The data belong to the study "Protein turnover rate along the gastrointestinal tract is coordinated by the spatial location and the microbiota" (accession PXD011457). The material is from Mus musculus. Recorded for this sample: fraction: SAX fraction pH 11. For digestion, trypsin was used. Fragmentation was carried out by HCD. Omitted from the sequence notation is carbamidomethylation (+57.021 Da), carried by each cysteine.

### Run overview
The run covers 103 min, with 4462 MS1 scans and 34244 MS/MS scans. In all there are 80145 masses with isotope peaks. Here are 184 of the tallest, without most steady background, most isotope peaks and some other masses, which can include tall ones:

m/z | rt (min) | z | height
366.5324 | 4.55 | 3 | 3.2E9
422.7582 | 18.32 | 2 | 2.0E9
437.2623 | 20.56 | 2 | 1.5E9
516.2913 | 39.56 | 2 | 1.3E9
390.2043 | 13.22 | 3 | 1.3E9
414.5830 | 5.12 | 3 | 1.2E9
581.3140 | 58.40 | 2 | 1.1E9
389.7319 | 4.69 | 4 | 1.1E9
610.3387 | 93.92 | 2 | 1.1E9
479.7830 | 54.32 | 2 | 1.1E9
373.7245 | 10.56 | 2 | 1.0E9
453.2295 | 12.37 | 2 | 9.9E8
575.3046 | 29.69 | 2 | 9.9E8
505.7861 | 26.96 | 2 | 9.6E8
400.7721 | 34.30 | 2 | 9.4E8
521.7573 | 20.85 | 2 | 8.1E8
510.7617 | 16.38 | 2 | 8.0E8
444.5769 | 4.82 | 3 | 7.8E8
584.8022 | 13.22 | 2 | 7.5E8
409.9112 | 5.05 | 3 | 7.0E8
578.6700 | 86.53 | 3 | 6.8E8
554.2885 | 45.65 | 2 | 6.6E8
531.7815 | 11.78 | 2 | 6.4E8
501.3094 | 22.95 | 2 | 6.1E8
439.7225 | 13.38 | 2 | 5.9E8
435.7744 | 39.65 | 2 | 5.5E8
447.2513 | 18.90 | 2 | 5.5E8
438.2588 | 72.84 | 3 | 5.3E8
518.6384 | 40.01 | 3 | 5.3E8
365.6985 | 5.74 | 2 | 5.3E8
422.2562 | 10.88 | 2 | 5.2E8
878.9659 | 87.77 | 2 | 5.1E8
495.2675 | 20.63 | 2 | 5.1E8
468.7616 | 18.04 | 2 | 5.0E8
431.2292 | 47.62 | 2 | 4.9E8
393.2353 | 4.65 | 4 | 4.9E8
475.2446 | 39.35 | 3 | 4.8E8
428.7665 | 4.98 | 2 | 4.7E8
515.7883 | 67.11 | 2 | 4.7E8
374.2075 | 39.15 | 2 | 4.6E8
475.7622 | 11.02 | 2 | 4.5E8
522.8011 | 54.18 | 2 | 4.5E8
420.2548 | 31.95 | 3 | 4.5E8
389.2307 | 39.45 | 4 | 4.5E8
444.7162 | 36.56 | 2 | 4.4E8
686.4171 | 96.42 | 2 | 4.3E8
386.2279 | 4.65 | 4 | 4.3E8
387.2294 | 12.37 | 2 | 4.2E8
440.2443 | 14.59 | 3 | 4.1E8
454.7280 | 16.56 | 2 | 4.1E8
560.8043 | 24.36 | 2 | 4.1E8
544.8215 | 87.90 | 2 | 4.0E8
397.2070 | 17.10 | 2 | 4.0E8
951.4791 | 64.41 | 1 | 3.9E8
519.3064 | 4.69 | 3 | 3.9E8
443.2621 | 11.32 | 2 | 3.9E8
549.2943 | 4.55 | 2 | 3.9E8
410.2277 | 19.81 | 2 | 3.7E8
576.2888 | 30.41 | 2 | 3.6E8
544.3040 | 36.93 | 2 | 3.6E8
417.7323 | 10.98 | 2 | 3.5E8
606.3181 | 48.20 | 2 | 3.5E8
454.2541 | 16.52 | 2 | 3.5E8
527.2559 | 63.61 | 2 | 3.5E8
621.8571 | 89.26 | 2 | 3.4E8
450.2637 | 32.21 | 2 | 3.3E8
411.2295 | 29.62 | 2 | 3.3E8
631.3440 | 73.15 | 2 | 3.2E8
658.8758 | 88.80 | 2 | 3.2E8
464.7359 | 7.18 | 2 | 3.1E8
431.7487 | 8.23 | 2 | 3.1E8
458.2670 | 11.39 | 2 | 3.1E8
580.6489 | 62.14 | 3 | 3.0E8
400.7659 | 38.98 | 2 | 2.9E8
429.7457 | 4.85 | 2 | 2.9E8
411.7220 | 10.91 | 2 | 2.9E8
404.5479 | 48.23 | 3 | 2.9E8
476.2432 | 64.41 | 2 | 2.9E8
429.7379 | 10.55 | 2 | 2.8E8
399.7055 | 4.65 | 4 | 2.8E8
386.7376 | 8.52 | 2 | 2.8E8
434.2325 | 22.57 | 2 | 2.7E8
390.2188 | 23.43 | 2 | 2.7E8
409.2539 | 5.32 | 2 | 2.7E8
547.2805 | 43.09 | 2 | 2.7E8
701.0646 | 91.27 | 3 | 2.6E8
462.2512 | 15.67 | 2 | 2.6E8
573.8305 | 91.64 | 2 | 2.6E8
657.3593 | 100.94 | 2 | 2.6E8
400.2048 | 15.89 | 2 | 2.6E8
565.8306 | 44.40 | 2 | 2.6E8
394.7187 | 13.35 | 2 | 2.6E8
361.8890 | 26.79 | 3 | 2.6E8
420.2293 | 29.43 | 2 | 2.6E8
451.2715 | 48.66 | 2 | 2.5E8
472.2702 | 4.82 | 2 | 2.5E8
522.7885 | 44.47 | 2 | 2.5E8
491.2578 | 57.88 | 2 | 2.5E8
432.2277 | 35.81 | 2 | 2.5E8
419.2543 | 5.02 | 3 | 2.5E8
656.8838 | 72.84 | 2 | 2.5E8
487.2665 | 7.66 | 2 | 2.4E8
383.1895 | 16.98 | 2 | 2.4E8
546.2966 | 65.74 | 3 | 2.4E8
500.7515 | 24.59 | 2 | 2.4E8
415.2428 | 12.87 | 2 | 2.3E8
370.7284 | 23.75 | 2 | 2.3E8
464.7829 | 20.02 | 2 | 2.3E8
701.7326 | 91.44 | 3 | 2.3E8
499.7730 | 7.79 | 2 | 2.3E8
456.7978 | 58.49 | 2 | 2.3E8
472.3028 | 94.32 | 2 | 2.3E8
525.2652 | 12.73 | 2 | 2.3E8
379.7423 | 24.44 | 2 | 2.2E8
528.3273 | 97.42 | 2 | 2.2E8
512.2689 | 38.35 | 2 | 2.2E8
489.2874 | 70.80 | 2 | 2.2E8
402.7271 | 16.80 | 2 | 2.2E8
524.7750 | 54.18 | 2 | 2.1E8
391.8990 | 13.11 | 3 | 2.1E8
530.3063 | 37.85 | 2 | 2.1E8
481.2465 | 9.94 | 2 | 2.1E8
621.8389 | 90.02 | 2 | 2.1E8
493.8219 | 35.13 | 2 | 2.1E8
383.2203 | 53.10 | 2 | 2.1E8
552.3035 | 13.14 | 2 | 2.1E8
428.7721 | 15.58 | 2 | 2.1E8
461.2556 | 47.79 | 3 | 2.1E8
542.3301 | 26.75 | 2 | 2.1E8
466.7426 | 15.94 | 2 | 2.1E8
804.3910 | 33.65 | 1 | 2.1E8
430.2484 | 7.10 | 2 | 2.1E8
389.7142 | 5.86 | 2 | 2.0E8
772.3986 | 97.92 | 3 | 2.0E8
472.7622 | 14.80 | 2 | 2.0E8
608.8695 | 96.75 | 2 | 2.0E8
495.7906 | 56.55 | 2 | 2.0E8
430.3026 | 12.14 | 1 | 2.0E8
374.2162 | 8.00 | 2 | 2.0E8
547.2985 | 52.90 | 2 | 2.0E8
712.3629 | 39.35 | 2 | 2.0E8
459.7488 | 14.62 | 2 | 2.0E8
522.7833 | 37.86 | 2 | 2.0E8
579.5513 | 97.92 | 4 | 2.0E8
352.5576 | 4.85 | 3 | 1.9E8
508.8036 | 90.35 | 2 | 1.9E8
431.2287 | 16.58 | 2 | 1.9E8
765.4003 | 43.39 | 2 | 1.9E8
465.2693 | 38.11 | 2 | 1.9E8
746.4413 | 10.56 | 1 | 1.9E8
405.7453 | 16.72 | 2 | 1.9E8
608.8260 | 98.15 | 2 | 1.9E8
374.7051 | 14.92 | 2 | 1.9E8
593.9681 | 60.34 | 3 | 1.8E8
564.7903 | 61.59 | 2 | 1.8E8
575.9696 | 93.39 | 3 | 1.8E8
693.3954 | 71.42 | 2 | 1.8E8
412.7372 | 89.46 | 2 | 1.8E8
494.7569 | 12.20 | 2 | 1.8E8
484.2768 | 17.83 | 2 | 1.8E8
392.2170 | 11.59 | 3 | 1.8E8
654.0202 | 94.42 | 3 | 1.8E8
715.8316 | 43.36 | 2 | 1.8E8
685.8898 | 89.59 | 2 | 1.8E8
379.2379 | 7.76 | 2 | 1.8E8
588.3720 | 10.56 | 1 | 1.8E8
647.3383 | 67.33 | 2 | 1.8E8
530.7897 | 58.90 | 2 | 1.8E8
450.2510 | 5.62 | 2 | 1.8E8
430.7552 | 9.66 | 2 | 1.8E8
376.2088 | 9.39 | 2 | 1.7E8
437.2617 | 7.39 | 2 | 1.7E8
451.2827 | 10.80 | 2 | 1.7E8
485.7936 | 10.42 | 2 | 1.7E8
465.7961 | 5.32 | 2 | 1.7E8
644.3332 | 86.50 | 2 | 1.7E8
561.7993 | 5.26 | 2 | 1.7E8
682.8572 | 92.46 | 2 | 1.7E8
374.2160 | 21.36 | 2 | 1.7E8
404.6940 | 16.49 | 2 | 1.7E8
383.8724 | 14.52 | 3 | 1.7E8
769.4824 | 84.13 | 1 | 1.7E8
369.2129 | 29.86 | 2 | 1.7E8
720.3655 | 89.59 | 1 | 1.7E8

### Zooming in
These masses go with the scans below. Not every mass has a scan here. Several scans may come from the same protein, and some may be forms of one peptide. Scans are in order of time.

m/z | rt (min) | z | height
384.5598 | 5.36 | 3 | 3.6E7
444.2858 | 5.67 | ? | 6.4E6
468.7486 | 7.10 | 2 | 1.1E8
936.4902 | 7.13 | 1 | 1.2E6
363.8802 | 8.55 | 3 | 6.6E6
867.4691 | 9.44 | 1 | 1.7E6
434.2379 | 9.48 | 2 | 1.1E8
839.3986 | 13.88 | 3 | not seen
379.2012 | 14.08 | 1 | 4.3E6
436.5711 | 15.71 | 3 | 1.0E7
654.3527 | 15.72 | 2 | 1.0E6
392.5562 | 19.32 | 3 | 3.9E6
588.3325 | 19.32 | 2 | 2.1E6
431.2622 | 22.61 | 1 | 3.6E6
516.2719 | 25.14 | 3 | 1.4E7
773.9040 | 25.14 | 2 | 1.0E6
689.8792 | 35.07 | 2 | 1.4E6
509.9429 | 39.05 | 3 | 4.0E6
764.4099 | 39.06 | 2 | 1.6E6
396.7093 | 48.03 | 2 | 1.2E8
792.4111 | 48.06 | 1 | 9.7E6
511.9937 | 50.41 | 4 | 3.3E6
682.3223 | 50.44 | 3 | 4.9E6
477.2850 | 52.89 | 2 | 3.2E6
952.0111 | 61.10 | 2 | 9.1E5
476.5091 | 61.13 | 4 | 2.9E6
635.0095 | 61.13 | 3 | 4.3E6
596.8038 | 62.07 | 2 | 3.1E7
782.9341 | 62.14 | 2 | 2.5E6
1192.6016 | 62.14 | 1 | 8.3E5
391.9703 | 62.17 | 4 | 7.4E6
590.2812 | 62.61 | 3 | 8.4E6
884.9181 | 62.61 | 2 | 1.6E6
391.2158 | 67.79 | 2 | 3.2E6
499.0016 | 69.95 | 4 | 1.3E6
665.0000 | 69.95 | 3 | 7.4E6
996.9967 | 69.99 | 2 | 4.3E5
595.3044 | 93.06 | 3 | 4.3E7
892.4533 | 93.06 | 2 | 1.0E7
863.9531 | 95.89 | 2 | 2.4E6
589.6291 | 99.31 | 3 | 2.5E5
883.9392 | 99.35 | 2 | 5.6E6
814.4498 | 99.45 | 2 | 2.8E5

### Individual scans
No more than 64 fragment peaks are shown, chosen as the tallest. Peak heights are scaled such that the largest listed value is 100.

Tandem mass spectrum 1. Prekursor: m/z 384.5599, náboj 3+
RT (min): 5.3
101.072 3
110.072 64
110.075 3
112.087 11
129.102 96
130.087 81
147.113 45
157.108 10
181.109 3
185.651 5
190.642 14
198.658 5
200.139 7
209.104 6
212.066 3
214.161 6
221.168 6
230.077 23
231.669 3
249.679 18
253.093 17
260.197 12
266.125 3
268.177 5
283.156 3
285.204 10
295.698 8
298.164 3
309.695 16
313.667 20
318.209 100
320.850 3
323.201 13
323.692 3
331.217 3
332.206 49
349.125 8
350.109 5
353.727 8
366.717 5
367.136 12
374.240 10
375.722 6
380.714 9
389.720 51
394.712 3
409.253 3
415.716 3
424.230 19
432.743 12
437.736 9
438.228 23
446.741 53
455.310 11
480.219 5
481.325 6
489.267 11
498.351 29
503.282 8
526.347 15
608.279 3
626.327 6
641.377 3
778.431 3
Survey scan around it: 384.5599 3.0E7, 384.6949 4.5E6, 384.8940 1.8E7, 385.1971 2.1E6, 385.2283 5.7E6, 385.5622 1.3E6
Peak labels:
147.113: y1 +K
260.197: y2 +L
374.240: y3 +N
489.267: y4 +D
626.327: y5 +H
313.667: y5(2+)
285.204: b2 +RK
455.310: b4 +LG
526.347: b5 +A
332.206: b6(2+) +H
778.431: b7 +D
389.720: b7(2+)
446.741: b8(2+) +N
503.282: b9(2+) +L
129.102: y1-H2O
130.087: y1-NH3
268.177: b2-NH3
190.642: b3-H2O(2+)
323.201: b6-H2O(2+)
323.692: b6-NH3(2+)
380.714: b7-H2O(2+)
437.736: b8-H2O(2+)
438.228: b8-NH3(2+)
498.351: a5
181.109: int. AH-CO
209.104: int. AH
230.077: int. DN
253.093: int. HD
266.125: int. GAH
367.136: int. HDN
480.219: int. HDNL
110.072: imm(H)
112.087: imm(R-NH3)
First choice: RKLGAHDNLK
ID confidence: 0.99
Runners-up: none
Source protein: Fatty acid-binding protein, intestinal (Fabp2, P55050)

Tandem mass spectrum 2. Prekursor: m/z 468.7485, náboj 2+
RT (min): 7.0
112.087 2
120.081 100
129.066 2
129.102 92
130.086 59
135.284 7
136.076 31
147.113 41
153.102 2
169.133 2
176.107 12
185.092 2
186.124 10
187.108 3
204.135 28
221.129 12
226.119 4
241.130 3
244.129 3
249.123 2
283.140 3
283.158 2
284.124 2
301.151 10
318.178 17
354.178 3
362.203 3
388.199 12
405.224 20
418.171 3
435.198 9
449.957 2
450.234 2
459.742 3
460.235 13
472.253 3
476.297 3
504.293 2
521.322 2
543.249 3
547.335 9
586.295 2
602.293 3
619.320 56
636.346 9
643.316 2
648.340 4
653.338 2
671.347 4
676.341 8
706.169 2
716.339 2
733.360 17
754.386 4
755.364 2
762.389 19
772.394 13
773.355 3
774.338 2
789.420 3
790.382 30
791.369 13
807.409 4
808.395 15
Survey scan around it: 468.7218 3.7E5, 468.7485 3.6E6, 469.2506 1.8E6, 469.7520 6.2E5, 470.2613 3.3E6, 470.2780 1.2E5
Peak labels:
147.113: y1 +K
204.135: y2 +G
318.178: y3 +N
789.420: y7
249.123: b2 +FT
405.224: b3 +R
504.293: b4 +V
619.320: b5 +D
733.360: b6 +N
790.382: b7 +G
129.102: y1-H2O
130.086: y1-NH3
186.124: y2-H2O
187.108: y2-NH3
301.151: y3-NH3
671.347: y6-NH3
772.394: y7-NH3
388.199: b3-NH3
602.293: b5-NH3
716.339: b6-NH3
773.355: b7-NH3
221.129: a2
476.297: a4
762.389: a7
459.742: precursor-H2O(2+)
460.235: precursor-NH3(2+)
472.253: int. TRVD
112.087: imm(R-NH3)
120.081: imm(F)
First choice: FTRVDNGK
ID confidence: 0.99
Runners-up: none
Source protein: Fatty acid-binding protein, intestinal (Fabp2, P55050)

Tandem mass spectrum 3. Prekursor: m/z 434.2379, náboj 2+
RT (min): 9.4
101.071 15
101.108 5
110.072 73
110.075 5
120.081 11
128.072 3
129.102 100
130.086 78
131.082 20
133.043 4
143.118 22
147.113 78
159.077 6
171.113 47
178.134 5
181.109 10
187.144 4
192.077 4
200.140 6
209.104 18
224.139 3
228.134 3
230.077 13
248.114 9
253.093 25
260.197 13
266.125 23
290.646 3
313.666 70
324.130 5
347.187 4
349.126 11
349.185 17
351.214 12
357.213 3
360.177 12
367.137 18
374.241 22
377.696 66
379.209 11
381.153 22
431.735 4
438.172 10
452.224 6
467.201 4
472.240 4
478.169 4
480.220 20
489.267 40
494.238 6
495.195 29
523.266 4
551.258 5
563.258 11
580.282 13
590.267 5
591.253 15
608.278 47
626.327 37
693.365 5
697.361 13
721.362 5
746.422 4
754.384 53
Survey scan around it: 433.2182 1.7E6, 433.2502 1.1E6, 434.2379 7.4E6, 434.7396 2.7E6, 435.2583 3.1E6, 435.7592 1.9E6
Relative to scan 1, the neutral mass is about 284.20 Da lighter. Recurring here: scan 1's y1, y2, y3, y4, y5 and y5(2+). Shifted by that mass: scan 1's b4 to 171.113 (b2 here), b7 to 494.238 (b5 here).
Peak labels:
147.113: y1 +K
260.197: y2 +L
374.241: y3 +N
489.267: y4 +D
626.327: y5 +H
313.666: y5(2+)
697.361: y6 +A
349.185: y6(2+)
754.384: y7 +G
377.696: y7(2+)
171.113: b2 +LG
379.209: b4 +AH
494.238: b5 +D
608.278: b6 +N
721.362: b7 +L
129.102: y1-H2O
130.086: y1-NH3
357.213: y3-NH3
472.240: y4-NH3
224.139: b3-H2O
590.267: b6-H2O
591.253: b6-NH3
143.118: a2
351.214: a4
580.282: a6
693.365: a7
181.109: int. AH-CO
200.140: int. NL-CO
209.104: int. AH
228.134: int. NL
230.077: int. DN
253.093: int. HD
266.125: int. GAH
324.130: int. AHD
367.137: int. HDN
381.153: int. GAHD
438.172: int. AHDN
480.220: int. HDNL
101.108: imm(K)
110.072: imm(H)
First choice: LGAHDNLK
ID confidence: 0.99
Runners-up: none
Source protein: Fatty acid-binding protein, intestinal (Fabp2, P55050)

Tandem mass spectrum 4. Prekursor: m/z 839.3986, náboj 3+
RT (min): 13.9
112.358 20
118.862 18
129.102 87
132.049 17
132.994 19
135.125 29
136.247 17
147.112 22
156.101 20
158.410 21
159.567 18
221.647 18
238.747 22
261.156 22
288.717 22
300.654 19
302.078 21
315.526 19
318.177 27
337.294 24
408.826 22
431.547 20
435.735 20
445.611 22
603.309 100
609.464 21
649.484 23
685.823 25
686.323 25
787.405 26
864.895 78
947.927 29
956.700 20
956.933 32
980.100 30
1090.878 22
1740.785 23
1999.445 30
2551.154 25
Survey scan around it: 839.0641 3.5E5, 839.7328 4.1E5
Peak labels: none made
First choice: unidentified

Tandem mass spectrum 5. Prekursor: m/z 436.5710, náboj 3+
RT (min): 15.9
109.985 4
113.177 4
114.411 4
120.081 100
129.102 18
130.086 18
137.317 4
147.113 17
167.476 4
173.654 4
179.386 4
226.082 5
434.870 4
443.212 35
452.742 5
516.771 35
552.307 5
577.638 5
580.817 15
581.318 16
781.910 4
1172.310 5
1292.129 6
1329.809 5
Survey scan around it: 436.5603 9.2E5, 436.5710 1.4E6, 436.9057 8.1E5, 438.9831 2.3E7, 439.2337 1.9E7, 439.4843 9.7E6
Peak labels:
147.113: y1 +K
452.742: y8(2+)
552.307: y10(2+) +KA
580.817: y11(2+) +G
129.102: y1-H2O
130.086: y1-NH3
120.081: imm(F)
581.318: y11(2+) isotope
First choice: FGKAKDNALSEK
ID confidence: 0.90
Runners-up: none
Source protein: Coiled-coil domain containing 168 (Ccdc168, A0A571BEV2)

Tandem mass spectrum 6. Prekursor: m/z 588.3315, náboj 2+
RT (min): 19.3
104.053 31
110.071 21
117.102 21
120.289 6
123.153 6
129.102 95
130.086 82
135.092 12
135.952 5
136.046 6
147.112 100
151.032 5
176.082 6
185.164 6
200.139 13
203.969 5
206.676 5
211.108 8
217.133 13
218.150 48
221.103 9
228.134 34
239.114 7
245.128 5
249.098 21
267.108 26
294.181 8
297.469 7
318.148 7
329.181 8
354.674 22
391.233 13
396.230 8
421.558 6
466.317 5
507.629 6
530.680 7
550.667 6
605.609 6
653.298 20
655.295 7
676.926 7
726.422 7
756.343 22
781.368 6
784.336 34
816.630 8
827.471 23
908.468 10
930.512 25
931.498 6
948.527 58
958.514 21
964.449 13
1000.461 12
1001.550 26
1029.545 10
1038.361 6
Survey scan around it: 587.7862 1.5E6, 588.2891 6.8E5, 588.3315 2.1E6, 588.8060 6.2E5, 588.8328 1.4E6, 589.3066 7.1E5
Peak labels:
147.112: y1 +K
218.150: y2 +A
948.527: y8
228.134: b2 +VQ
329.181: b3 +T
726.422: b6 +IRQ
827.471: b7 +T
958.514: b8 +M
1029.545: b9 +A
129.102: y1-H2O
130.086: y1-NH3
930.512: y8-H2O
931.498: y8-NH3
211.108: b2-NH3
200.139: a2
1001.550: a9
104.053: imm(M)
First choice: VQTIRQTMAK
ID confidence: 0.99
Runners-up: none
Source protein: Syntaxin-4 (Stx4, P70452)

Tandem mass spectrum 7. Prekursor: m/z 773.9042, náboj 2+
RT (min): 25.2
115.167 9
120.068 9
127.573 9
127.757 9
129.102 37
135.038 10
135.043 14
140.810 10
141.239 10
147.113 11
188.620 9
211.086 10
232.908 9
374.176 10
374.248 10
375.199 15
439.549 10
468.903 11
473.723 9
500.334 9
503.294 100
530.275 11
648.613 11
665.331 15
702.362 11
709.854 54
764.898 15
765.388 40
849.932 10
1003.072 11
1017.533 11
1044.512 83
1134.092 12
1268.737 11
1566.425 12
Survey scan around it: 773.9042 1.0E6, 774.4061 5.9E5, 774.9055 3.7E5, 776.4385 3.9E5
Peak labels:
147.113: y1 +K
374.248: y3 +RA
503.294: y4 +E
1017.533: y9
530.275: b4
702.362: b6 +TA
1044.512: b9 +QVD
665.331: b11(2+) +ER
129.102: y1-H2O
764.898: precursor-H2O(2+)
765.388: precursor-NH3(2+)
374.176: int. MIE
First choice: RMIETAQVDERAK
ID confidence: 0.99
Runners-up: none
Source protein: Ras-related protein Rab-21 (Rab21, P35282)

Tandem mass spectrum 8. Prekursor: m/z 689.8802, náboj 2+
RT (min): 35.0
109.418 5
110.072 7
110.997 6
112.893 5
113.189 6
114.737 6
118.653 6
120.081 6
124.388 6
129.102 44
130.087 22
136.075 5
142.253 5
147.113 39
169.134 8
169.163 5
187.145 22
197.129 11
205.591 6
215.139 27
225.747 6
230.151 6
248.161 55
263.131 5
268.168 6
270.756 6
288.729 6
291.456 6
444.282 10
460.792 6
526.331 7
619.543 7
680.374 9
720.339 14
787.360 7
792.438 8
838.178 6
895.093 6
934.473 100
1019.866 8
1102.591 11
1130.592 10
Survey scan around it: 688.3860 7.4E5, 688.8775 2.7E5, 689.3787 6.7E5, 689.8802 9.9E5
Peak labels:
147.113: y1 +K
248.161: y2 +T
444.282: y4 +PV
215.139: b2 +IT
934.473: b9
1130.592: b11 +PV
129.102: y1-H2O
130.087: y1-NH3
230.151: y2-H2O
197.129: b2-H2O
268.168: b3-H2O
187.145: a2
680.374: precursor-H2O(2+)
136.075: imm(Y)
First choice: ITASARGYNPVTK as its M+1 isotope
ID confidence: 0.80
Runners-up: other [0.20]
Source protein: Carboxypeptidase D (Cpd, O89001), if the peptide is right

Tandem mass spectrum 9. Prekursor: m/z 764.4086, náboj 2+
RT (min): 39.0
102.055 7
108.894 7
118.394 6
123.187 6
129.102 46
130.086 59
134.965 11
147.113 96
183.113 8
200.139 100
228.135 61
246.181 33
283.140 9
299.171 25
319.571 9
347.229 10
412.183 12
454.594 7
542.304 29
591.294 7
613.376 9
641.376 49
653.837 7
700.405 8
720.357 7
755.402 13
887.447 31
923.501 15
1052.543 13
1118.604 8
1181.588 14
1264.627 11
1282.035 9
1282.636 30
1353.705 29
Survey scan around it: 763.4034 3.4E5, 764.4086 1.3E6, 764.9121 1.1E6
Peak labels:
147.113: y1 +K
246.181: y2 +V
347.229: y3 +T
887.447: y8
228.135: b2 +NL
299.171: b3 +A
542.304: b5 +SR
641.376: b6 +V
923.501: b9 +PGQ
1052.543: b10 +E
1181.588: b11 +E
591.294: b11(2+)
1282.636: b12 +T
129.102: y1-H2O
130.086: y1-NH3
1264.627: b12-H2O
200.139: a2
613.376: a6
755.402: precursor-H2O(2+)
283.140: int. PGQ
412.183: int. PGQE
102.055: imm(E)
First choice: NLASRVPGQEETVK
ID confidence: 0.99
Runners-up: none
Source protein: Ubiquitin carboxyl-terminal hydrolase 9X (Usp9x, P70398)

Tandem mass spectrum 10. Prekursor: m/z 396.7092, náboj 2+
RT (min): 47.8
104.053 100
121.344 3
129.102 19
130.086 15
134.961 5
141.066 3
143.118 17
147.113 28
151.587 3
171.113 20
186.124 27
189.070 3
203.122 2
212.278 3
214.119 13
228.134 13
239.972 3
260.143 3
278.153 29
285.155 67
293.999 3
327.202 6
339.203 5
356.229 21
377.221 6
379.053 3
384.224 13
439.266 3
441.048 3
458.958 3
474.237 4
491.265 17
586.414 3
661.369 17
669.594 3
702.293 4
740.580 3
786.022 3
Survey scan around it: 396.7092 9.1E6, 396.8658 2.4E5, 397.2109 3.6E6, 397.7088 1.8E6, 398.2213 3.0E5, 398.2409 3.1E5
Peak labels:
147.113: y1 +K
278.153: y2 +M
377.221: y3 +V
491.265: y4 +N
661.369: y6 +GI
189.070: b2 +MG
129.102: y1-H2O
130.086: y1-NH3
260.143: y2-H2O
474.237: y4-NH3
143.118: int. GI-CO
171.113: int. GI
186.124: int. NV-CO
214.119: int. NV
228.134: int. IN
285.155: int. GIN
327.202: int. INV
384.224: int. GINV
104.053: imm(M)
First choice: MGINVMK
ID confidence: 0.99
Runners-up: none
Source protein: Fatty acid-binding protein, intestinal (Fabp2, P55050)

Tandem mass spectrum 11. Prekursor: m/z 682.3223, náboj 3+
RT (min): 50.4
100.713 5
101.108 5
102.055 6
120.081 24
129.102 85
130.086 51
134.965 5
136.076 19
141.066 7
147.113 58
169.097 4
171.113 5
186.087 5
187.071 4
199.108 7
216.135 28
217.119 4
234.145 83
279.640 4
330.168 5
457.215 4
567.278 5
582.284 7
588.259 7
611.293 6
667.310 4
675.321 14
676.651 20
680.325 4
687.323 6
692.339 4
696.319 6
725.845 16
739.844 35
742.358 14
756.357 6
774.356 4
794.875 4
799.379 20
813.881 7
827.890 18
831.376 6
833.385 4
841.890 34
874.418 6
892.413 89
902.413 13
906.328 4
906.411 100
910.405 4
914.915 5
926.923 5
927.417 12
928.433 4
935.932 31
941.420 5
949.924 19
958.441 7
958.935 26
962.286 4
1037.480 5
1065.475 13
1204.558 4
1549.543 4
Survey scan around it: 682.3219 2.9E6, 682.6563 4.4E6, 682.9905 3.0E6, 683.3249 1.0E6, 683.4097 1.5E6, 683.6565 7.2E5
Peak labels:
147.113: y1 +K
234.145: y2 +S
567.278: y5 +FGE
696.319: y6 +E
794.875: y14(2+)
582.284: y15(3+) +R
186.087: b2 +AN
457.215: b4 +DR
588.259: b5 +M
687.323: b6 +V
774.356: b7 +S
831.376: b8 +G
902.413: b9 +A
1065.475: b10 +Y
611.293: b11(2+) +R
675.321: b12(2+) +Q
739.844: b13(2+) +E
841.890: b15(2+) +FG
906.411: b16(2+) +E
949.924: b17(2+) +S
129.102: y1-H2O
130.086: y1-NH3
216.135: y2-H2O
217.119: y2-NH3
1204.558: b11-NH3
941.420: b17-NH3(2+)
874.418: a9
1037.480: a10
676.651: precursor-NH3(3+)
187.071: int. GE
101.108: imm(K)
102.055: imm(E)
120.081: imm(F)
136.076: imm(Y)
First choice: ANDRMVSGAYRQEFGESK
ID confidence: 0.99
Runners-up: none
Source protein: Methylmalonyl-CoA mutase, mitochondrial (Mmut, P16332)

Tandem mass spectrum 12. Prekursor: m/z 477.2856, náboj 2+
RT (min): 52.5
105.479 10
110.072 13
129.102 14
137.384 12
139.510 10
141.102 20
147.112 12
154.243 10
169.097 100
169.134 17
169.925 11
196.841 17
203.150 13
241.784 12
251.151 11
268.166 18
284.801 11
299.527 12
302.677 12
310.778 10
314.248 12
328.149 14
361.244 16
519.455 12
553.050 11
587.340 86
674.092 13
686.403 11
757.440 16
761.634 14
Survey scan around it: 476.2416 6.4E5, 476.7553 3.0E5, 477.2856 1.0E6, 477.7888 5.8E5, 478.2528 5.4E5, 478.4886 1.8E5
Peak labels:
147.112: y1 +K
361.244: y3 +TL
587.340: y5 +PE
686.403: y6 +V
757.440: y7 +A
268.166: b3 +VPA
129.102: y1-H2O
169.134: a2
328.149: int. PET
First choice: VPAVPETLK
ID confidence: 0.80
Runners-up: other [0.20]
Source protein: Large ribosomal subunit protein uL30 (Rpl7, P14148), if the peptide is right

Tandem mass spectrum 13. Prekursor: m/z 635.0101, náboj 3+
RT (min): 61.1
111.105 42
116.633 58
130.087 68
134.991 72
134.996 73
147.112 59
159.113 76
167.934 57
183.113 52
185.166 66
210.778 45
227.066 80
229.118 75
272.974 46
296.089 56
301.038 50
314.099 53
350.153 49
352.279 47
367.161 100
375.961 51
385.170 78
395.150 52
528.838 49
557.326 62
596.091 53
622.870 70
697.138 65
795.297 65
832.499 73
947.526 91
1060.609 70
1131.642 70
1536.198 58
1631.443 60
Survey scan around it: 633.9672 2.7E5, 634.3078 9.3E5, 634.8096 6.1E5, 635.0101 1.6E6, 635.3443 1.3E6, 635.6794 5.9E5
Peak labels:
147.112: y1 +K
832.499: y7
947.526: y8 +D
1060.609: y9 +I
1131.642: y10 +A
622.870: y11(2+) +L
130.087: y1-NH3
557.326: y10-H2O(2+)
227.066: b2-H2O
314.099: b3-H2O
First choice: EDSVEVLAIDNTSVRKK
ID confidence: 0.90
Runners-up: none
Source protein: Methylmalonyl-CoA mutase, mitochondrial (Mmut, P16332)

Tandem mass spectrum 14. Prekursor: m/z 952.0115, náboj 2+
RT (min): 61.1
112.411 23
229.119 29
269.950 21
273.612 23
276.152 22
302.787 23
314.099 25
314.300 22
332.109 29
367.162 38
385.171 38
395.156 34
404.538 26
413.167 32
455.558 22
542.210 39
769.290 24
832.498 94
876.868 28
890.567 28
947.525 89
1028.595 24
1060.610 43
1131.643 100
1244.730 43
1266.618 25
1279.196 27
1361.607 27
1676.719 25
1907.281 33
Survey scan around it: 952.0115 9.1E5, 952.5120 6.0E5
Same neutral mass as scan 13, in a different charge state and at about the same time. Shared peaks include that scan's y7, y8, y9 and y10.
Peak labels:
832.498: y7
947.525: y8 +D
1060.610: y9 +I
1131.643: y10 +A
1244.730: y11 +L
332.109: b3 +EDS
314.099: b3-H2O
413.167: b4-H2O
542.210: b5-H2O
229.119: int. VE
First choice: EDSVEVLAIDNTSVRKK
ID confidence: 0.90
Runners-up: none
Source protein: Methylmalonyl-CoA mutase, mitochondrial (Mmut, P16332)

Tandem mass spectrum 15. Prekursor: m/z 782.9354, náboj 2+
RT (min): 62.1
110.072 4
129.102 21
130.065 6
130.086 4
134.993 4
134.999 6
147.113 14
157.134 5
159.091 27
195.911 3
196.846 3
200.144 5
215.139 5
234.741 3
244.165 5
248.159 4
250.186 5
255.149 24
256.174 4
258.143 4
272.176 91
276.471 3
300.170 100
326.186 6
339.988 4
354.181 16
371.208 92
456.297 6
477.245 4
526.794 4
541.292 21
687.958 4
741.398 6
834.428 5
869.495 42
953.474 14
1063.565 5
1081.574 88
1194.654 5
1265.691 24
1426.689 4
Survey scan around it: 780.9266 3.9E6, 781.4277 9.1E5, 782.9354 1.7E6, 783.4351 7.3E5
Peak labels:
147.113: y1 +K
248.159: y2 +T
869.495: y7
1081.574: y9 +PD
541.292: y9(2+)
1194.654: y10 +I
1265.691: y11 +A
300.170: b2 +WL
371.208: b3 +A
129.102: y1-H2O
130.086: y1-NH3
1063.565: y9-H2O
272.176: a2
215.139: int. LT
110.072: imm(H)
159.091: imm(W)
First choice: WLAIPDHSRQLTK
ID confidence: 0.99
Runners-up: none
Source protein: Enoyl-CoA delta isomerase 1, mitochondrial (Eci1, P42125)

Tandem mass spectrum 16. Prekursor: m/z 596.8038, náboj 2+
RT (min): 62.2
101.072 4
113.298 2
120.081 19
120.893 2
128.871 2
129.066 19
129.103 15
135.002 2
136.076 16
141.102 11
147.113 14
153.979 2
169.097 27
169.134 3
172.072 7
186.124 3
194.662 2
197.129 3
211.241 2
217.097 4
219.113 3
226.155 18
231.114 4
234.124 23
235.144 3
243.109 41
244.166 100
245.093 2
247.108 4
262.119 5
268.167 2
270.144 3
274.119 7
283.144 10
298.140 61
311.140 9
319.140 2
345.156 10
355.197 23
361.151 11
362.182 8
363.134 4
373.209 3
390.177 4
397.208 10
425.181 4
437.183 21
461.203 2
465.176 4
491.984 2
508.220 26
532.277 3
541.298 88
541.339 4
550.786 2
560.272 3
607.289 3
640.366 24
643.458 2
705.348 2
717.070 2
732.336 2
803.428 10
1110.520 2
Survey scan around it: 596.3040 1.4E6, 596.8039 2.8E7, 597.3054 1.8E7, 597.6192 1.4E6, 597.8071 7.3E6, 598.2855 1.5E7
Peak labels:
147.113: y1 +K
244.166: y2 +P
373.209: y3 +E
541.298: y5 +PA
640.366: y6 +V
803.428: y7 +Y
129.066: b2 +AG
243.109: b3 +N
390.177: b4 +F
129.103: y1-H2O
226.155: y2-H2O
355.197: y3-H2O
732.336: b7-NH3
101.072: a2
362.182: a4
141.102: int. PA-CO
169.097: int. PA
169.134: int. VP-CO
172.072: int. GN
197.129: int. VP
234.124: int. NF-CO
262.119: int. NF
268.167: int. VPA
283.144: int. FY-CO
298.140: int. PAE
311.140: int. FY
319.140: int. GNF
397.208: int. VPAE
425.181: int. NFY
120.081: imm(F)
136.076: imm(Y)
First choice: AGNFYVPAEPK
ID confidence: 0.99
Runners-up: none
Source protein: Large ribosomal subunit protein uL30 (Rpl7, P14148)

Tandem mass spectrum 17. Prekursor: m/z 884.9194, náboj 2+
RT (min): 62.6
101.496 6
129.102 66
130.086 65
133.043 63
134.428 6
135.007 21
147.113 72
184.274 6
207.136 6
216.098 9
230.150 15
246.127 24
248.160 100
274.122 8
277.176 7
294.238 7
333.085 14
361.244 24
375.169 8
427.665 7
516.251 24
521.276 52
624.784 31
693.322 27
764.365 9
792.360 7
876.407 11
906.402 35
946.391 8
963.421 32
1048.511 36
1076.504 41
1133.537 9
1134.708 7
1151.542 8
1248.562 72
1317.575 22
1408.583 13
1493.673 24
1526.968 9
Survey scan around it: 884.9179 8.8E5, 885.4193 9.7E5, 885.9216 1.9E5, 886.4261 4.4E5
Peak labels:
147.113: y1 +K
248.160: y2 +T
361.244: y3 +L
521.276: y4 +C
693.322: y6 +GD
516.251: b5
792.360: b7 +EF
906.402: b8 +N
963.421: b9 +G
1076.504: b10 +L
1133.537: b11 +G
1248.562: b12 +D
624.784: b12(2+)
1408.583: b13 +C
129.102: y1-H2O
130.086: y1-NH3
230.150: y2-H2O
946.391: b9-NH3
764.365: a7
1048.511: a10
876.407: precursor-NH3(2+)
216.098: int. SQ
246.127: int. CL-CO
274.122: int. CL
333.085: int. GDC
375.169: int. CLT
133.043: imm(C(cam))
First choice: GSSQREFNGLGDCLTK
ID confidence: 0.99
Runners-up: none
Source protein: ADP/ATP translocase 1 (Slc25a4, P48962)

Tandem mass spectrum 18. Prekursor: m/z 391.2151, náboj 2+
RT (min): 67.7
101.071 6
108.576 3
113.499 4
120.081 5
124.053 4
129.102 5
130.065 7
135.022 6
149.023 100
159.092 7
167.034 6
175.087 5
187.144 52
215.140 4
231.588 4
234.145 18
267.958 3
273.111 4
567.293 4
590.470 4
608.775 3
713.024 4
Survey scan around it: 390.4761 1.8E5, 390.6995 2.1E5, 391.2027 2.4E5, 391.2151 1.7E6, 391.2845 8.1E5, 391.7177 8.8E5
Peak labels: none made
First choice: no confident match

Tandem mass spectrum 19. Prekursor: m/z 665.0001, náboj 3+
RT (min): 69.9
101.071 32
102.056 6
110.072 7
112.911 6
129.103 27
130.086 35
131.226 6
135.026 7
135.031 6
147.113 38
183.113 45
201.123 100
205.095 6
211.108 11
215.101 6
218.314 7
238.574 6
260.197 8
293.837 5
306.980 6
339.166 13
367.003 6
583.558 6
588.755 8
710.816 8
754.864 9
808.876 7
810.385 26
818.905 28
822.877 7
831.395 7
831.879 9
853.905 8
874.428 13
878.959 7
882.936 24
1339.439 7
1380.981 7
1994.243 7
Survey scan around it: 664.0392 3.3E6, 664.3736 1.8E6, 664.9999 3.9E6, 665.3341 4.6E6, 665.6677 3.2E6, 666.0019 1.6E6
Peak labels:
147.113: y1 +K
260.197: y2 +L
818.905: y14(2+)
882.936: y15(2+) +Q
710.816: b12(2+)
831.879: b14(2+) +IE
129.103: y1-H2O
130.086: y1-NH3
810.385: y14-NH3(2+)
874.428: y15-NH3(2+)
211.108: b2-H2O
339.166: b3-H2O
822.877: b14-H2O(2+)
102.056: a1
201.123: a2
101.071: imm(Q)
First choice: EVQASMMSRERDIEALK
ID confidence: 0.90
Runners-up: none
Source protein: Cytoskeleton-associated protein 4 (Ckap4, Q8BMK4)

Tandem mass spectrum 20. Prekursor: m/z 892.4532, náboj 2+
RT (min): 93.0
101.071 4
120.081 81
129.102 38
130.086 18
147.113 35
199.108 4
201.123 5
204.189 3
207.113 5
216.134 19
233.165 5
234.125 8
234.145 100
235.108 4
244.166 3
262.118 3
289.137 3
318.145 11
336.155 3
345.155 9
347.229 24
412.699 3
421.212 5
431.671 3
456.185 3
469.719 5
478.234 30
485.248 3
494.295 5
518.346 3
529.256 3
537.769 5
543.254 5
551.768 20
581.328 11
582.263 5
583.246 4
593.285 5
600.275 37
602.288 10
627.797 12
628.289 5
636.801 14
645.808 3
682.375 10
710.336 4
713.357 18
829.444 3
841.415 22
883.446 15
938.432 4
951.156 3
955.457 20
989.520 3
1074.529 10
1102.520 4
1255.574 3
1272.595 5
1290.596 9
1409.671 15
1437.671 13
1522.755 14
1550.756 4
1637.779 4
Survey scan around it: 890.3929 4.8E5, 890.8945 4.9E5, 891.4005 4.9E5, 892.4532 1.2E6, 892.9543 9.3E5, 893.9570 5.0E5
Peak labels:
147.113: y1 +K
234.145: y2 +S
347.229: y3 +I
494.295: y4 +F
581.328: y5 +S
682.375: y6 +T
829.444: y7 +F
485.248: b4
600.275: b5 +D
713.357: b6 +I
841.415: b7 +Q
421.212: b7(2+)
955.457: b8 +N
478.234: b8(2+)
1102.520: b9 +F
551.768: b9(2+)
602.288: b10(2+) +T
1290.596: b11 +S
645.808: b11(2+)
1437.671: b12 +F
1550.756: b13 +I
1637.779: b14 +S
129.102: y1-H2O
130.086: y1-NH3
216.134: y2-H2O
582.263: b5-H2O
583.246: b5-NH3
412.699: b7-NH3(2+)
938.432: b8-NH3
469.719: b8-NH3(2+)
543.254: b9-NH3(2+)
593.285: b10-H2O(2+)
1272.595: b11-H2O
636.801: b11-H2O(2+)
710.336: b12-H2O(2+)
101.071: a1
1074.529: a9
1409.671: a12
1522.755: a13
883.446: precursor-H2O(2+)
201.123: int. IS
207.113: int. SF-CO
234.125: int. NF-CO
235.108: int. SF
262.118: int. NF
318.145: int. FTS-H2O
336.155: int. FTS
120.081: imm(F)
First choice: QREADIQNFTSFISK
ID confidence: 0.99
Runners-up: none
Source protein: Enoyl-CoA delta isomerase 1, mitochondrial (Eci1, P42125)

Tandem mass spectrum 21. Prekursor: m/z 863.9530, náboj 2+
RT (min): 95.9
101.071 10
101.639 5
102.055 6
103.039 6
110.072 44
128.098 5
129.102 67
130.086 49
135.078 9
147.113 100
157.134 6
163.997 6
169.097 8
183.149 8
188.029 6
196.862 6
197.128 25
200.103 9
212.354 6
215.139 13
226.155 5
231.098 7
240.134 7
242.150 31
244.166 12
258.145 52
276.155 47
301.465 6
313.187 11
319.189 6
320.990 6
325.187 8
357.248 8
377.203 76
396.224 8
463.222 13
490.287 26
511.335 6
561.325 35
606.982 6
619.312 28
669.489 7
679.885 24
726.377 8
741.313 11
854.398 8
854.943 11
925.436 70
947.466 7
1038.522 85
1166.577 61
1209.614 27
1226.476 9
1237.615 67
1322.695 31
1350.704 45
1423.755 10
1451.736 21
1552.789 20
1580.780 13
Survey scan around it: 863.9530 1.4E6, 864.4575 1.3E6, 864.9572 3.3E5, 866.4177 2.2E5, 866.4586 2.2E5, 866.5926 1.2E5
Peak labels:
147.113: y1 +K
276.155: y2 +E
377.203: y3 +T
490.287: y4 +L
561.325: y5 +A
679.885: y12(2+)
741.313: b7
854.398: b8 +L
925.436: b9 +A
463.222: b9(2+)
1038.522: b10 +L
1166.577: b11 +Q
1237.615: b12 +A
619.312: b12(2+)
1350.704: b13 +L
1451.736: b14 +T
726.377: b14(2+)
1580.780: b15 +E
129.102: y1-H2O
130.086: y1-NH3
258.145: y2-H2O
1209.614: a12
1423.755: a14
1552.789: a15
854.943: precursor-H2O(2+)
197.128: int. LT-H2O
200.103: int. QA
215.139: int. LT
231.098: int. TE
242.150: int. LQ
313.187: int. ALQ
101.071: imm(Q)
102.055: imm(E)
First choice: [Gln->pyro-Glu]-QAADSERLALQALTEK
ID confidence: 0.99
Runners-up: none
Source protein: Cytoskeleton-associated protein 4 (Ckap4, Q8BMK4)

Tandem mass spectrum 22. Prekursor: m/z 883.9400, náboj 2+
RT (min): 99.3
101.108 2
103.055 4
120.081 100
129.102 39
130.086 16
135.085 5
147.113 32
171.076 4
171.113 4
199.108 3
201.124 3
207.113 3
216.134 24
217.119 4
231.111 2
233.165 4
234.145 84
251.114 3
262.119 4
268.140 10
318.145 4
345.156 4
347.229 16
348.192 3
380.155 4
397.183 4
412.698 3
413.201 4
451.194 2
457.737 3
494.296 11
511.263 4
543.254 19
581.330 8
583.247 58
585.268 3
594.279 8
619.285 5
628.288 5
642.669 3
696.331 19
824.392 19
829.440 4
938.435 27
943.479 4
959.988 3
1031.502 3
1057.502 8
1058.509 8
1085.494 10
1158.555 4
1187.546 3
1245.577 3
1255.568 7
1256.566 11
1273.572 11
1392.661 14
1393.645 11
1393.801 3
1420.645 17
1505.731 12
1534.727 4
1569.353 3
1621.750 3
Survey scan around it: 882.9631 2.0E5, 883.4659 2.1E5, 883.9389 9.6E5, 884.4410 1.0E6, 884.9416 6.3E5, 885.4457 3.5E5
Relative to scan 20, the neutral mass is about 17.03 Da lighter. The peaks in common include scan 20's y1, y2, y3, y4, y5 and y7. Shifted by that mass, divided by the ion's charge: scan 20's b5 to 583.247, b6 to 696.331, b7 to 824.392, b7(2+) to 412.698, b8 to 938.435.
Peak labels:
147.113: y1 +K
234.145: y2 +S
347.229: y3 +I
494.296: y4 +F
581.330: y5 +S
829.440: y7 +FT
943.479: y8 +N
268.140: b2 +[Gln->pyro-Glu]-QR
397.183: b3 +E
583.247: b5 +AD
696.331: b6 +I
824.392: b7 +Q
412.698: b7(2+)
938.435: b8 +N
1085.494: b9 +F
543.254: b9(2+)
1273.572: b11 +TS
1420.645: b12 +F
129.102: y1-H2O
130.086: y1-NH3
216.134: y2-H2O
217.119: y2-NH3
251.114: b2-NH3
380.155: b3-NH3
451.194: b4-NH3
585.268: b10-NH3(2+)
1255.568: b11-H2O
628.288: b11-H2O(2+)
1057.502: a9
1245.577: a11
1392.661: a12
201.124: int. IS
262.119: int. NF
348.192: int. SFI
101.108: imm(K)
120.081: imm(F)
1058.509: a9 isotope
1256.566: b11-H2O isotope
First choice: [Gln->pyro-Glu]-QREADIQNFTSFISK
ID confidence: 0.99
Runners-up: none
Source protein: Enoyl-CoA delta isomerase 1, mitochondrial (Eci1, P42125)

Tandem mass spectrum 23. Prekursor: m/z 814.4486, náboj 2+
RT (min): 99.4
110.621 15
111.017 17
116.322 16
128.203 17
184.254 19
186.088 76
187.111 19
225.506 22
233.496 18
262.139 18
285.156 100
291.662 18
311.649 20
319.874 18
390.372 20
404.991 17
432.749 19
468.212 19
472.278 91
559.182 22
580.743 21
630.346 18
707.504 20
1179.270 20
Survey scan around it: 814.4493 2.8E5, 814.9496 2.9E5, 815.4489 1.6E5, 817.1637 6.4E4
Peak labels:
262.139: y2 +DK
472.278: y4 +PL
186.088: b2 +NA
285.156: b3 +V
First choice: NAVLSTILSQEPLDK
ID confidence: 0.90
Runners-up: none
Source protein: Zinc finger protein 292 (Zfp292, Q9Z2U2)

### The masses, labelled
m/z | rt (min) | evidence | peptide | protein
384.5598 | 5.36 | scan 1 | RKLGAHDNLK | Fabp2
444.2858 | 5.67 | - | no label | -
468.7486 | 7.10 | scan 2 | FTRVDNGK | Fabp2
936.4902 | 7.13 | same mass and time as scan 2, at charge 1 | FTRVDNGK | Fabp2
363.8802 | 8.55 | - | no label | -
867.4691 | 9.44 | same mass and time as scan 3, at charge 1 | LGAHDNLK | Fabp2
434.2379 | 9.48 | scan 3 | LGAHDNLK | Fabp2
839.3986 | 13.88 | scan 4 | no label | -
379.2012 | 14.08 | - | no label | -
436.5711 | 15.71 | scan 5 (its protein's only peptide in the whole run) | FGKAKDNALSEK | Ccdc168 (rests on one peptide)
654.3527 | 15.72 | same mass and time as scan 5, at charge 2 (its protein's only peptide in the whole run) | FGKAKDNALSEK | Ccdc168 (rests on one peptide)
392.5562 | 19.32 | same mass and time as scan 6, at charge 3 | VQTIRQTMAK | Stx4
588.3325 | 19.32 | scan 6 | VQTIRQTMAK | Stx4
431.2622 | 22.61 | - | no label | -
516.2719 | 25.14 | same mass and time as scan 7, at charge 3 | RMIETAQVDERAK | Rab21
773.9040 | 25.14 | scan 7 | RMIETAQVDERAK | Rab21
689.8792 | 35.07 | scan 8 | ITASARGYNPVTK as its M+1 isotope (uncertain) | Cpd, if the peptide is right
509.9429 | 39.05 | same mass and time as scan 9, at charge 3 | NLASRVPGQEETVK | Usp9x
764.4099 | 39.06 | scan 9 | NLASRVPGQEETVK | Usp9x
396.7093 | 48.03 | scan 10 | MGINVMK | Fabp2
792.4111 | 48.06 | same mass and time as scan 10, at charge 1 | MGINVMK | Fabp2
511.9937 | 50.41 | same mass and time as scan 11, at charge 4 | ANDRMVSGAYRQEFGESK | Mmut
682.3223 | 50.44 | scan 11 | ANDRMVSGAYRQEFGESK | Mmut
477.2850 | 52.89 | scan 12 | VPAVPETLK (uncertain) | Rpl7, if the peptide is right
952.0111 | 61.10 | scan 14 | EDSVEVLAIDNTSVRKK | Mmut
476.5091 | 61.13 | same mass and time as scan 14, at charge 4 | EDSVEVLAIDNTSVRKK | Mmut
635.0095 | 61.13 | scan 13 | EDSVEVLAIDNTSVRKK | Mmut
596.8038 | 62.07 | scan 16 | AGNFYVPAEPK | Rpl7
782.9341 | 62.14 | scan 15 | WLAIPDHSRQLTK | Eci1
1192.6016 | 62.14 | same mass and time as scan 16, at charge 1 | AGNFYVPAEPK | Rpl7
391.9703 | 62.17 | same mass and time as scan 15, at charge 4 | WLAIPDHSRQLTK | Eci1
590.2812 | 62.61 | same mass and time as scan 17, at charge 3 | GSSQREFNGLGDCLTK | Slc25a4
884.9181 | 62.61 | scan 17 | GSSQREFNGLGDCLTK | Slc25a4
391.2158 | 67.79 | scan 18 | no label | -
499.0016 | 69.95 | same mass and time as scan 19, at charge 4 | EVQASMMSRERDIEALK | Ckap4
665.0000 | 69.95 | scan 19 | EVQASMMSRERDIEALK | Ckap4
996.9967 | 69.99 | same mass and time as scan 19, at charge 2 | EVQASMMSRERDIEALK | Ckap4
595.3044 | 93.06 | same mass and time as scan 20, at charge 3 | QREADIQNFTSFISK | Eci1
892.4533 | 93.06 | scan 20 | QREADIQNFTSFISK | Eci1
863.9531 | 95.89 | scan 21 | [Gln->pyro-Glu]-QAADSERLALQALTEK | Ckap4
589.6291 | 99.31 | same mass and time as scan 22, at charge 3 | [Gln->pyro-Glu]-QREADIQNFTSFISK | Eci1
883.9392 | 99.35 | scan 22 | [Gln->pyro-Glu]-QREADIQNFTSFISK | Eci1
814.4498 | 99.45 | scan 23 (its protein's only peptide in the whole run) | NAVLSTILSQEPLDK | Zfp292 (rests on one peptide)

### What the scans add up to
- Scans 1, 2, 3 and 10: 4 peptides of Fatty acid-binding protein, intestinal (Fabp2, P55050). These scans cover residues 22-38 and 94-101 of its 132 residues.
- Scans 11, 13 and 14: 2 peptides of Methylmalonyl-CoA mutase, mitochondrial (Mmut, P16332). These scans cover residues 495-511 and 576-593 of its 748 residues.
- Scans 15, 20 and 22: 2 peptides of Enoyl-CoA delta isomerase 1, mitochondrial (Eci1, P42125). These scans cover residues 230-242 and 256-270 of its 289 residues.
- Scans 19 and 21: 2 peptides of Cytoskeleton-associated protein 4 (Ckap4, Q8BMK4). These scans cover residues 275-291 and 320-335 of its 575 residues.